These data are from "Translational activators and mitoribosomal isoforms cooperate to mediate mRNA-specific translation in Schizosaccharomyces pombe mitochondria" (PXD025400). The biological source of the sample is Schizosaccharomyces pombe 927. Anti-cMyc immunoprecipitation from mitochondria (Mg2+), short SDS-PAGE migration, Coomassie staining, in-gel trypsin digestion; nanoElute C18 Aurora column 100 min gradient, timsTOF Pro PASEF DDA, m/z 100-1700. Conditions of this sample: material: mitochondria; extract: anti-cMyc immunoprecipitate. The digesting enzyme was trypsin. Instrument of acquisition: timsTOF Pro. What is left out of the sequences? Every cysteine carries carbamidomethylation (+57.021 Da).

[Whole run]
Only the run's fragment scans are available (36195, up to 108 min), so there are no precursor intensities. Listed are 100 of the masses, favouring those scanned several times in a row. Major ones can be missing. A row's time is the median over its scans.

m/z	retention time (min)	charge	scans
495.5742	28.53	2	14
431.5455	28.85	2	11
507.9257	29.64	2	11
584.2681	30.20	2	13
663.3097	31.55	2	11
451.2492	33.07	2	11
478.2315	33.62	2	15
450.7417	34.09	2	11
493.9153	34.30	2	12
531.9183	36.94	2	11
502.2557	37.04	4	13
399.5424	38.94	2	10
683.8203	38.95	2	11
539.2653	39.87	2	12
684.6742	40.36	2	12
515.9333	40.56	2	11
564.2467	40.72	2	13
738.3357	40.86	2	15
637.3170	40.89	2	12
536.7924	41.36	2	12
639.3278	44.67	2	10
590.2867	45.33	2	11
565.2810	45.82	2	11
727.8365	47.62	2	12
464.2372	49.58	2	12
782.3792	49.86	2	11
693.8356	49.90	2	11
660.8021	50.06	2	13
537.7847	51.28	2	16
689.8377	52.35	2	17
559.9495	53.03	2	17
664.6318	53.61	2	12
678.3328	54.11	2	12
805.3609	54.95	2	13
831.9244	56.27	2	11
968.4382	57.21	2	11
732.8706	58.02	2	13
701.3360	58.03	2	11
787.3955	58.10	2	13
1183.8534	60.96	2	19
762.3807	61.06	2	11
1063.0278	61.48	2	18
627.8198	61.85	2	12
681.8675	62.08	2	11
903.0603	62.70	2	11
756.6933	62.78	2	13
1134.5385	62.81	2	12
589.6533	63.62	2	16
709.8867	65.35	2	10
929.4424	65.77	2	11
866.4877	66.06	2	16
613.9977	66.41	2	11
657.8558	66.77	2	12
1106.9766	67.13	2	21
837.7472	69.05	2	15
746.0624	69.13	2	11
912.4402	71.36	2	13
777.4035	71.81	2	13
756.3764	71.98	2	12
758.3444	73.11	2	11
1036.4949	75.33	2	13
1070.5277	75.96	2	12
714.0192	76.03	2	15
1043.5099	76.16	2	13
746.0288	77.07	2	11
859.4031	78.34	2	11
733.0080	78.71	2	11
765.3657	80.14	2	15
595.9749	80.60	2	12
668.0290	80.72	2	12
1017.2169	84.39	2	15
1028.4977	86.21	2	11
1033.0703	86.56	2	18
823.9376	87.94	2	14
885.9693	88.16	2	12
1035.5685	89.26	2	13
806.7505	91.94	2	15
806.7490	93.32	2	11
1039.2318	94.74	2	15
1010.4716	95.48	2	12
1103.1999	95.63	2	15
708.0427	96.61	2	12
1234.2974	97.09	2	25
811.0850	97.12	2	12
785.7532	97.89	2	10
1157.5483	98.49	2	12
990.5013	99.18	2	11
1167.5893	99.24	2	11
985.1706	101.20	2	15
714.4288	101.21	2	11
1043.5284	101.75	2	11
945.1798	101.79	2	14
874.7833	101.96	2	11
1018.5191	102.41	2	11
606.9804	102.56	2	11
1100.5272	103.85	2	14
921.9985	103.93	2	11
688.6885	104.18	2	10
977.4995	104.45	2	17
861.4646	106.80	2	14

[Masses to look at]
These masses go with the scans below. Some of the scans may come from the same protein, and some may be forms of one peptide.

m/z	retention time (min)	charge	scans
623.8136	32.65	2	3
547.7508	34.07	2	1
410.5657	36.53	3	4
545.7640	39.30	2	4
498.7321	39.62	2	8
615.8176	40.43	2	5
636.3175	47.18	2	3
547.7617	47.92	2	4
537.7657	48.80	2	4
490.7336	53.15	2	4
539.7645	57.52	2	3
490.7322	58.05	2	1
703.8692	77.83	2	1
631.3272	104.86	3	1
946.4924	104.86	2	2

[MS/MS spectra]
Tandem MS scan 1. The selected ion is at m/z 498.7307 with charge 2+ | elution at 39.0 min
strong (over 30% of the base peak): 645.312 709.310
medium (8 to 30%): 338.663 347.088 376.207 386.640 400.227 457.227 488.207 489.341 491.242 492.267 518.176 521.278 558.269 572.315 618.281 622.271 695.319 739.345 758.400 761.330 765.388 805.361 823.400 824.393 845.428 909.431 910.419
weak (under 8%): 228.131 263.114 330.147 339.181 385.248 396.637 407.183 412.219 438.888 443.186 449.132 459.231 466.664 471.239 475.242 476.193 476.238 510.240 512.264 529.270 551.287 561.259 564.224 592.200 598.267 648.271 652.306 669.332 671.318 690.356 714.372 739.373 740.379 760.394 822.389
Ranked matches:
#1 SSISM[Oxidation]NRW, 99%
Identified fragments: y3 at 475.242 | y4 at 622.271 | y5-64 at 645.312 | y5 at 709.310 | y6-64 at 758.400 | y6-17 at 805.361 | y6 at 822.389 | y7-64 at 845.428 | y7 at 909.431

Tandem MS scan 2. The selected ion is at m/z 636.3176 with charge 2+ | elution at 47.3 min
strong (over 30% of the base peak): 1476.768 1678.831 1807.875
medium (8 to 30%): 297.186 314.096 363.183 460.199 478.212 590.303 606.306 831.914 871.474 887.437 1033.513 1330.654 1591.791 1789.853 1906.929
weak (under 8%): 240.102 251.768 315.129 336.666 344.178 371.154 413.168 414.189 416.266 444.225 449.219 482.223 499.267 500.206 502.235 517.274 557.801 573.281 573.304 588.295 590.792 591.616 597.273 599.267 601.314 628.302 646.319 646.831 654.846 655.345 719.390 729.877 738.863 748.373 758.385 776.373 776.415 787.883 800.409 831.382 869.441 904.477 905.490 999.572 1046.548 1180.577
Ranked matches: not identified

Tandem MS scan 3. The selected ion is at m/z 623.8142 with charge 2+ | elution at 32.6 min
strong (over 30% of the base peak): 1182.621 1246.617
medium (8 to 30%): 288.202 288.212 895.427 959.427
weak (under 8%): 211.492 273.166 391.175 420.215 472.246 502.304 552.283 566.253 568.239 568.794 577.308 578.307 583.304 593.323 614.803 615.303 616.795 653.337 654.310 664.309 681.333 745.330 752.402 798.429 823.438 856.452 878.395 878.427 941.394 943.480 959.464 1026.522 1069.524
Ranked matches:
#1 RM[Oxidation]SPQEVDLR, 90%
Identified fragments: y2 at 288.202 | b3 at 391.175 | y7-17^2 at 420.215 | y8^2 at 472.246 | y4 at 502.304 | parent-18^2 at 614.803 | parent-17^2 at 615.303 | b6-64 at 681.333 | b6 at 745.330 | y7 at 856.452 | b8-64 at 895.427 | y8 at 943.480 | b8 at 959.427 | y9-64 at 1026.522 | parent at 1246.617

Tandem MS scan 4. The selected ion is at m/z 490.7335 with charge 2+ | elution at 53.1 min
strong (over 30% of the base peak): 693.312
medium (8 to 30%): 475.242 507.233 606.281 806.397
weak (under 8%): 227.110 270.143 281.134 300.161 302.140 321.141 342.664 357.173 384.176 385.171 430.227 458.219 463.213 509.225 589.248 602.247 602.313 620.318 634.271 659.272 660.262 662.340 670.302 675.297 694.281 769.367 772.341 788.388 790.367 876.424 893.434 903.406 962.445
Against scan 1, this peptide measures about 15.99 Da lighter. The peaks in common include scan 1's y3. Moved by the same mass: that scan's y4 to 606.281, y5 to 693.312, y6 to 806.397, y7 to 893.434.
Ranked matches:
#1 SSISMNRW, 99%
Identified fragments: b3-18 at 270.143 | b4-18 at 357.173 | y3-17 at 458.219 | y3 at 475.242 | y4-17 at 589.248 | y4 at 606.281 | y5-18 at 675.297 | y5 at 693.312 | y6-18 at 788.388 | y6 at 806.397 | y7 at 893.434

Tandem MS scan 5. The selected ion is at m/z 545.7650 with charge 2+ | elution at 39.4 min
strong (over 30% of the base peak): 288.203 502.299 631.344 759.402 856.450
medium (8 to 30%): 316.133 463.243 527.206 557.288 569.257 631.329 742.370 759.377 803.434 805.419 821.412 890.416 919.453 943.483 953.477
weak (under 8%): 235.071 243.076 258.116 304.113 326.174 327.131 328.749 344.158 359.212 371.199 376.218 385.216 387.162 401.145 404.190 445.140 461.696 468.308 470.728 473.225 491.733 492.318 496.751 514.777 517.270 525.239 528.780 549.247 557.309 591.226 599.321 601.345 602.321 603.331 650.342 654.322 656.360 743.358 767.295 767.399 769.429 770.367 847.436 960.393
Against scan 3, the neutral mass is about 156.10 Da lighter. Shared peaks include scan 3's y2, y4, y7 and y8. Shifted by that mass: that scan's b3 to 235.071 (b2 here).
Ranked matches:
#1 M[Oxidation]SPQEVDLR, 99%
Identified fragments: b2 at 235.071 | y2 at 288.203 | y6-18^2 at 371.199 | y3-18 at 385.216 | y8-18^2 at 463.243 | y4 at 502.299 | PQEVD internal at 569.257 | y5 at 631.344 | y6-17 at 742.370 | y6 at 759.402 | y7 at 856.450 | y8 at 943.483

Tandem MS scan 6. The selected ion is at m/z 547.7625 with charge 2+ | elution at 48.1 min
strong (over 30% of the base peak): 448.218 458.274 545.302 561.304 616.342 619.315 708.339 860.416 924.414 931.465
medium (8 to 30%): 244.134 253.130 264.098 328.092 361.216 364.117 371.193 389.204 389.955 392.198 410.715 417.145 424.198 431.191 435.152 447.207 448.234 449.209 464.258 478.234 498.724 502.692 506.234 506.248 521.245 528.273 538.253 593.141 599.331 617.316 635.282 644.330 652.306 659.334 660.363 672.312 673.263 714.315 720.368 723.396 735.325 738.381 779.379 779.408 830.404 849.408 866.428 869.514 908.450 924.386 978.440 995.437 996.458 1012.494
Ranked matches:
#1 VASEM[Oxidation]IWDK, 99%
Identified fragments: SEM[Oxidation] internal at 364.117 | y3-17 at 431.191 | ASEM[Oxidation] internal at 435.152 | M[Oxidation]IW internal at 447.207 | y3 at 448.218 | y4 at 561.304 | y5 at 708.339 | y7-64 at 860.416 | y7 at 924.414

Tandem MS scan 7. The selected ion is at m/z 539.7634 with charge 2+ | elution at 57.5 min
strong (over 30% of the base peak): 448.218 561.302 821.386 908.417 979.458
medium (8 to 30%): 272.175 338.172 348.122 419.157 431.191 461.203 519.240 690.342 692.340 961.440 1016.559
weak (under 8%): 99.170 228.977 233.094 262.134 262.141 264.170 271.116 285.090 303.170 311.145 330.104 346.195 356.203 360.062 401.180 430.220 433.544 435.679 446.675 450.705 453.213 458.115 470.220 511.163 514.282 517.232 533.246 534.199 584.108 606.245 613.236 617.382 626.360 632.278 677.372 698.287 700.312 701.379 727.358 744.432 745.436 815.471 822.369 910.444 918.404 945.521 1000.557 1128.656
Compared with scan 6, the neutral mass is about 16.00 Da lighter. Shared peaks include scan 6's y3 and y4. Shifted by that mass: that scan's y5 to 692.340, y7 to 908.417.
Ranked matches:
#1 VASEMIWDK, 99%
Identified fragments: y2 at 262.141 | SEM internal at 348.122 | ASEM internal at 419.157 | y3-17 at 431.191 | y3 at 448.218 | SEMI internal at 461.203 | y4 at 561.302 | y5 at 692.340 | y6 at 821.386 | y7 at 908.417 | y8-18 at 961.440 | y8 at 979.458

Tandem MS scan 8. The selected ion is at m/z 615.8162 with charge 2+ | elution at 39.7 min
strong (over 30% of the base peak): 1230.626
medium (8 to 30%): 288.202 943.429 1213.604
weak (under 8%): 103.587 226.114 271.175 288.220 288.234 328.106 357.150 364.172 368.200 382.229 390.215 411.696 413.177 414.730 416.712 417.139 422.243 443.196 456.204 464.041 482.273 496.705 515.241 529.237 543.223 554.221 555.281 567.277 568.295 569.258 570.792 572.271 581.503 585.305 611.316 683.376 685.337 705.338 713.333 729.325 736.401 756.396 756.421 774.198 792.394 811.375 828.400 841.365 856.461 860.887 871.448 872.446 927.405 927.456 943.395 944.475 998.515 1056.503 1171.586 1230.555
Against scan 3, the neutral mass is about 16.00 Da lighter. Recurring here: that scan's y2 and y7. Moved by the same mass: scan 3's b6 to 729.325, b8 to 943.429.
Ranked matches:
#1 RMSPQEVDLR, 99%
Identified fragments: y2-17 at 271.175 | y2 at 288.202 | b6 at 729.325 | b7-17 at 811.375 | b7 at 828.400 | y7 at 856.461 | b8 at 943.429 | b9 at 1056.503 | parent at 1230.626

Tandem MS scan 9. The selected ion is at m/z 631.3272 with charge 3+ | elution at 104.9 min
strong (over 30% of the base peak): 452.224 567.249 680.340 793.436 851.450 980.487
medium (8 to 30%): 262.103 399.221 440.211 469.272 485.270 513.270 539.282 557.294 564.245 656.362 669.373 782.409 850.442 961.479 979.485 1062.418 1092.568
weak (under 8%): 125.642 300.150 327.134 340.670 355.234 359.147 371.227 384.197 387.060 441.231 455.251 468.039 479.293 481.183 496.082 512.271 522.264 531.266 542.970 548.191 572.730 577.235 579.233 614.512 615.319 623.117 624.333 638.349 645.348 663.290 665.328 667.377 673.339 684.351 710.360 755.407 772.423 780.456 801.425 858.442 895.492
Ranked matches:
#1 DIAVSAVGSIEGLLDYNR, 99%
Identified fragments: b3 at 300.150 | y5^2 at 340.670 | a4 at 371.227 | b4 at 399.221 | y3 at 452.224 | b6-18 at 539.282 | b6 at 557.294 | y4 at 567.249 | b7-18 at 638.349 | b7 at 656.362 | y5 at 680.340 | b9-18 at 782.409 | y6 at 793.436 | y7 at 850.442 | b10-18 at 895.492 | y8-18 at 961.479 | y8 at 979.485 | y9 at 1092.568

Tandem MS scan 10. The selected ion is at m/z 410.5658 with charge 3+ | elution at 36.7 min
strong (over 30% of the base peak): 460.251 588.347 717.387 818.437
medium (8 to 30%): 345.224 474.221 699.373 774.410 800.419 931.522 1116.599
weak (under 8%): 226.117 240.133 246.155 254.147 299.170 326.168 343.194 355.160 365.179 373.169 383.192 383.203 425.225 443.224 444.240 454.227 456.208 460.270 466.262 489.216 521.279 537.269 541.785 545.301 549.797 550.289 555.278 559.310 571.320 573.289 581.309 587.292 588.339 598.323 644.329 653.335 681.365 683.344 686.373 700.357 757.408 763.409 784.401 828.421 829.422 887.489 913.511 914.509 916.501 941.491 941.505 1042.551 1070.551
Ranked matches:
#1 IGQITEKDVAR, 99%
Identified fragments: y2 at 246.155 | b3 at 299.170 | y3 at 345.224 | EKD-18 internal at 355.160 | EKD internal at 373.169 | y4-17 at 443.224 | y4 at 460.251 | y8^2 at 466.262 | TEKD internal at 474.221 | y10-18^2 at 549.797 | y10-17^2 at 550.289 | y5-17 at 571.320 | y5 at 588.347 | y6-18 at 699.373 | y6-17 at 700.357 | y6 at 717.387 | y7-18 at 800.419 | y7 at 818.437 | y8-18 at 913.511 | y8 at 931.522 | y9-17 at 1042.551 | y10 at 1116.599

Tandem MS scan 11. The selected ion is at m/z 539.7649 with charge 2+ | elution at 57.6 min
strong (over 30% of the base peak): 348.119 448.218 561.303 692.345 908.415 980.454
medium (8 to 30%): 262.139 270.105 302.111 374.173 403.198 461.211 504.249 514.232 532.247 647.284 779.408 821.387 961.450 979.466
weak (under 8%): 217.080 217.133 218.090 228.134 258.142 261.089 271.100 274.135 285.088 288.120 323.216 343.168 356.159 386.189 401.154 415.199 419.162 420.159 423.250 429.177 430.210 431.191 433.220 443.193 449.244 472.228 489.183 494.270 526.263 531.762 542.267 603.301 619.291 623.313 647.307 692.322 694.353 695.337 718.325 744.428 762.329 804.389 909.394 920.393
Same precursor as scan 7 and at about the same time. The peaks in common include that scan's y2, y3, y4, y5, y6, y7 and y8.
Ranked matches:
#1 VASEMIWDK, 99%
Identified fragments: SE internal at 217.080 | b3 at 258.142 | EM internal at 261.089 | y2 at 262.139 | ASE internal at 288.120 | WD internal at 302.111 | EMI internal at 374.173 | IWD internal at 415.199 | ASEM internal at 419.162 | y3-18 at 430.210 | y3-17 at 431.191 | y3 at 448.218 | y4 at 561.303 | y5 at 692.345 | y6 at 821.387 | y7 at 908.415 | y8-18 at 961.450 | y8 at 979.466

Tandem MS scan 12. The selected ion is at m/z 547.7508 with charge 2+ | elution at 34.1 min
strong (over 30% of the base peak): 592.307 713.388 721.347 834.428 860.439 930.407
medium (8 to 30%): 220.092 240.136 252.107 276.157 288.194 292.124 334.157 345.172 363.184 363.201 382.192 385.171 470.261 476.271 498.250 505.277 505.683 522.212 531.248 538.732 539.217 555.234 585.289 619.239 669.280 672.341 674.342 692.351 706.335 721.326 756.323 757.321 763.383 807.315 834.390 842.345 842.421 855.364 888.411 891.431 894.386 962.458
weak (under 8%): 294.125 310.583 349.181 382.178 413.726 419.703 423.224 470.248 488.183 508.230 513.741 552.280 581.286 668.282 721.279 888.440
Ranked matches:
#1 M[Oxidation]SPASEISKE, 99%
Identified fragments: y2 at 276.157 | y3-18 at 345.172 | y3 at 363.184 | y7^2 at 382.192 | PASE internal at 385.171 | y4 at 476.271 | PASEIS internal at 585.289 | b6 at 619.239 | y6-18 at 674.342 | y6 at 692.351 | y7 at 763.383 | y8-18 at 842.421 | y8 at 860.439 | b9-17 at 930.407

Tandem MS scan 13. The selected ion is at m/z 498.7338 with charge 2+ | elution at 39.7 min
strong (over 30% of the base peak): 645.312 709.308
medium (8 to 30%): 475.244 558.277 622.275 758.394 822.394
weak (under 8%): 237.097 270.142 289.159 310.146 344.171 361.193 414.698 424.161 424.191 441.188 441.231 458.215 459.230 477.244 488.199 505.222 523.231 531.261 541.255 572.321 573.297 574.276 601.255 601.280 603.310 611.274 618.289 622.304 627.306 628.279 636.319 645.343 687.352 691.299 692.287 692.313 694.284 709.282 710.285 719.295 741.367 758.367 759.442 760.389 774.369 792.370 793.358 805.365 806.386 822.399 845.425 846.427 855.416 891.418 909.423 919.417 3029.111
The same precursor as scan 1. Recurring here: scan 1's y3, y4, y5, y6 and y7.
Ranked matches:
#1 SSISM[Oxidation]NRW, 99%
Identified fragments: b3-18 at 270.142 | y2-17 at 344.171 | y2 at 361.193 | y3-17 at 458.215 | y3 at 475.244 | SM[Oxidation]NR internal at 505.222 | y4-64 at 558.277 | y4 at 622.275 | y5-64 at 645.312 | y5-18 at 691.299 | y5-17 at 692.287 | y5 at 709.308 | y6-64 at 758.394 | b7-18 at 774.369 | b7 at 792.370 | y6-17 at 805.365 | y6 at 822.394 | y7-64 at 845.425 | y7-18 at 891.418 | y7 at 909.423

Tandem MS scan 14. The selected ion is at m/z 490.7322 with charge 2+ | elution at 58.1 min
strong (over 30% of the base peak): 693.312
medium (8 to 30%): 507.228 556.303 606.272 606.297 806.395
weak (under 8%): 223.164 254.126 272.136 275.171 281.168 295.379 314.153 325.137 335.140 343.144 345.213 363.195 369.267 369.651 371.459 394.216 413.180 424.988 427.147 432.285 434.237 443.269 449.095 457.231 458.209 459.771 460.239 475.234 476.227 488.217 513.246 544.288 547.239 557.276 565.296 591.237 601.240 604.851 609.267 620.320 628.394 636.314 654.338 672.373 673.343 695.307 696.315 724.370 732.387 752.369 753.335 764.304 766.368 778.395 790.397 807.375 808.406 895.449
Same precursor as scan 4, but 5 min later. Shared peaks include scan 4's y3, y4, y5 and y6.
Ranked matches:
#1 SSISMNRW, 95%
Identified fragments: y3-18 at 457.231 | y3-17 at 458.209 | y3 at 475.234 | b5-18 at 488.217 | y4 at 606.272 | y5 at 693.312 | y6 at 806.395

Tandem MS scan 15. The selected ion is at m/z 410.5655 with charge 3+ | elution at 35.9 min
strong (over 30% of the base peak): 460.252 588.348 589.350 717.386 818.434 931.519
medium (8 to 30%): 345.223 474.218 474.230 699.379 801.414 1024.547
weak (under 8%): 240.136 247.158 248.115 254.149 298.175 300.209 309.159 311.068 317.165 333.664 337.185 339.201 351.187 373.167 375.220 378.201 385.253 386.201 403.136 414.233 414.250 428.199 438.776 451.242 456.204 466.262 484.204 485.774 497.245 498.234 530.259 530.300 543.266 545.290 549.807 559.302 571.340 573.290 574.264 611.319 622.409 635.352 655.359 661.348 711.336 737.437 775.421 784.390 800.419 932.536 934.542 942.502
The same precursor as scan 10. Shared peaks include scan 10's y3, y4, y5, y6, y7, y8 and y8^2.
Ranked matches:
#1 IGQITEKDVAR, 99%
Identified fragments: y3 at 345.223 | KDVA internal at 414.233 | y4 at 460.252 | y8^2 at 466.262 | TEKD internal at 474.218 | y9^2 at 530.300 | y5 at 588.348 | y6-18 at 699.379 | y6 at 717.386 | y7-18 at 800.419 | y7-17 at 801.414 | y7 at 818.434 | y8 at 931.519

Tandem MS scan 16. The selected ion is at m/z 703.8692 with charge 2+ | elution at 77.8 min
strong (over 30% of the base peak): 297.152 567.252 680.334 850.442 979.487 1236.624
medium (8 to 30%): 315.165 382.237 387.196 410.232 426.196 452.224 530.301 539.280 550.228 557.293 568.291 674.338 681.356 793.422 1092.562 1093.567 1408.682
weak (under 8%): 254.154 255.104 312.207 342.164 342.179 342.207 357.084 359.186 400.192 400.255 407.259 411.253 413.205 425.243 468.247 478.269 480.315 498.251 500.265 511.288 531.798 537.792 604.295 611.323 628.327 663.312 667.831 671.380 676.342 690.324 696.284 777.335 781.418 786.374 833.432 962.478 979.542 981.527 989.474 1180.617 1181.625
Compared with scan 9, the neutral mass is about 485.24 Da lighter. The peaks in common include scan 9's y3, y4, y5, y6, y7, y8 and y9.
Ranked matches:
#1 AVGSIEGLLDYNR, 99%
Identified fragments: b4-18 at 297.152 | b4 at 315.165 | y3 at 452.224 | b6-18 at 539.280 | y4-17 at 550.228 | b6 at 557.293 | y4 at 567.252 | y5-17 at 663.312 | y5 at 680.334 | y6 at 793.422 | y7 at 850.442 | y8 at 979.487 | y9 at 1092.562 | y11 at 1236.624

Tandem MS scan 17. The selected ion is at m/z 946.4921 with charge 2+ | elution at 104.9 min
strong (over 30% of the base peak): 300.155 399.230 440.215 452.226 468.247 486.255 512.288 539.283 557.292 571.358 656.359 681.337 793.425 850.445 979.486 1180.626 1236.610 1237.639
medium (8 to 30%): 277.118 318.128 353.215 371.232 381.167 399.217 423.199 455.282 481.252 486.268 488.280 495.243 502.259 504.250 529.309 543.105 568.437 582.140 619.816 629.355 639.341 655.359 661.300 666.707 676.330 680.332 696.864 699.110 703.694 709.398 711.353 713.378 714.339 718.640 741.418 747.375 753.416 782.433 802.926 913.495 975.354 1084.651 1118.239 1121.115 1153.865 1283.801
The same neutral mass as scan 9, in a different charge state and at about the same time. Shared peaks include that scan's b4, b6, b7, y3, y5, y6, y7 and y8.
Ranked matches:
#1 DIAVSAVGSIEGLLDYNR, 99%
Identified fragments: b3 at 300.155 | b4 at 399.230 | y3 at 452.226 | b5-18 at 468.247 | b5 at 486.255 | b6-18 at 539.283 | b6 at 557.292 | b7 at 656.359 | y5 at 680.332 | b8 at 713.378 | y14^2 at 747.375 | y6 at 793.425 | y7 at 850.445 | b10 at 913.495 | y8 at 979.486 | y11 at 1236.610

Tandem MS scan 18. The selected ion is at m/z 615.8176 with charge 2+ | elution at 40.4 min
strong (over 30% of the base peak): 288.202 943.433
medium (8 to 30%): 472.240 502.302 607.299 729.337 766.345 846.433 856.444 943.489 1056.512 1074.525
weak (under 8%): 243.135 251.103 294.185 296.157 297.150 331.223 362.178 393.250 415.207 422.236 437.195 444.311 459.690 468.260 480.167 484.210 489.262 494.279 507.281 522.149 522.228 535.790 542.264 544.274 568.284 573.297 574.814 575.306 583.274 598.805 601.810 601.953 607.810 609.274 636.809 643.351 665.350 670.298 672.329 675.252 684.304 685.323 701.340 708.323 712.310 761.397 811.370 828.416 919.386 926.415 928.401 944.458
The same precursor as scan 8. Shared peaks include that scan's b6, b7, b8, b9, y2 and y7.
Ranked matches:
#1 RMSPQEVDLR, 99%
Identified fragments: y2 at 288.202 | b4 at 472.240 | y4 at 502.302 | b5-17 at 583.274 | parent-17^2 at 607.299 | a6 at 701.340 | b6-17 at 712.310 | b6 at 729.337 | b7-17 at 811.370 | b7 at 828.416 | y7 at 856.444 | b8-17 at 926.415 | b8 at 943.433 | y8 at 943.489 | b9 at 1056.512 | y9 at 1074.525

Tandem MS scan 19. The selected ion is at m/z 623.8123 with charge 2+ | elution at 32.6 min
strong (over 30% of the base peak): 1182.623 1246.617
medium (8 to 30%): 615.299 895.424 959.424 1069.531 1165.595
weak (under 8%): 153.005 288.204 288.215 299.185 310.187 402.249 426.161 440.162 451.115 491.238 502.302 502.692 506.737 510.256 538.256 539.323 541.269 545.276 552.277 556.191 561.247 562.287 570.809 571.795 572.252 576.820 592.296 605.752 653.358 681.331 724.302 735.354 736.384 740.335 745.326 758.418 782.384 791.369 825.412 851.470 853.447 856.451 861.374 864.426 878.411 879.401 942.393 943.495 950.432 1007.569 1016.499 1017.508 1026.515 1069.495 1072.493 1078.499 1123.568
Same precursor as scan 3 and at about the same time. The peaks in common include scan 3's b6, b8, y2, y4, y7 and y8.
Ranked matches:
#1 RM[Oxidation]SPQEVDLR, 90%
Identified fragments: y2 at 288.204 | y4 at 502.302 | parent-17^2 at 615.299 | b6-64 at 681.331 | b6 at 745.326 | y7 at 856.451 | b8-64 at 895.424 | b8-17 at 942.393 | y8 at 943.495 | b8 at 959.424 | y9-64 at 1026.515 | b9 at 1072.493 | parent at 1246.617

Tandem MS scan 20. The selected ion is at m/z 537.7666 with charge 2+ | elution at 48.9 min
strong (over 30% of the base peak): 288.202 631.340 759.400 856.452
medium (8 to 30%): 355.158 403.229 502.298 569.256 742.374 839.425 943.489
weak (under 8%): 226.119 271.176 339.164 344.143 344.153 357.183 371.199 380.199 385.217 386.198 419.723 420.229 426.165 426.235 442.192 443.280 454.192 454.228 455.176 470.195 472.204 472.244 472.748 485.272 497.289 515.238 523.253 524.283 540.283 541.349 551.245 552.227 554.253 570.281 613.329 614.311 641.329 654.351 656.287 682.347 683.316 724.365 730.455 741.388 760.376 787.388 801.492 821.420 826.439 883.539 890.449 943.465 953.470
Against scan 5, this peptide measures about 16.00 Da lighter. The peaks in common include scan 5's y2, y4, y5, y6, y7 and y8.
Ranked matches:
#1 MSPQEVDLR, 99%
Identified fragments: PQ internal at 226.119 | y2-17 at 271.176 | y2 at 288.202 | EVD internal at 344.143 | PQE internal at 355.158 | y6-18^2 at 371.199 | y6^2 at 380.199 | y3-18 at 385.217 | y3 at 403.229 | y7-18^2 at 419.723 | SPQE internal at 442.192 | PQEV internal at 454.228 | QEVD internal at 472.204 | y8^2 at 472.244 | y4-17 at 485.272 | y4 at 502.298 | PQEVD internal at 569.256 | y5-18 at 613.329 | y5-17 at 614.311 | y5 at 631.340 | y6-18 at 741.388 | y6-17 at 742.374 | y6 at 759.400 | y7-17 at 839.425 | y7 at 856.452 | y8 at 943.489

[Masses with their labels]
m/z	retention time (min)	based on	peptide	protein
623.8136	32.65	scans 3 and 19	RM[Oxidation]SPQEVDLR	qcr1
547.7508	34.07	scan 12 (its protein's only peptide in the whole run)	M[Oxidation]SPASEISKE	mrps17 (rests on one peptide)
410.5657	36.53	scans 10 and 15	IGQITEKDVAR	qcr1
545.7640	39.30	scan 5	M[Oxidation]SPQEVDLR	qcr1
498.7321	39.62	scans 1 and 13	SSISM[Oxidation]NRW	qcr1
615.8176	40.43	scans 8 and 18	RMSPQEVDLR	qcr1
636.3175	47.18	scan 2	no label	-
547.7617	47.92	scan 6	VASEM[Oxidation]IWDK	qcr1
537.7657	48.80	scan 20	MSPQEVDLR	qcr1
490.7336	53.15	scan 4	SSISMNRW	qcr1
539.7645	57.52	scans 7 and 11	VASEMIWDK	qcr1
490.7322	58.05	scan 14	SSISMNRW	qcr1
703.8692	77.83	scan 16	AVGSIEGLLDYNR	qcr1
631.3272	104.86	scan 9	DIAVSAVGSIEGLLDYNR	qcr1
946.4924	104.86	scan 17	DIAVSAVGSIEGLLDYNR	qcr1

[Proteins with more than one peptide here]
- Scans 1, 3, 4, 5, 6, 7, 8, 9, 10, 11, 13, 14, 15, 16, 17, 18, 19 and 20: 7 peptides of Probable mitochondrial-processing peptidase subunit beta (qcr1, Q9P7X1). These scans cover residues 400-447 and 450-457 of its 457 residues.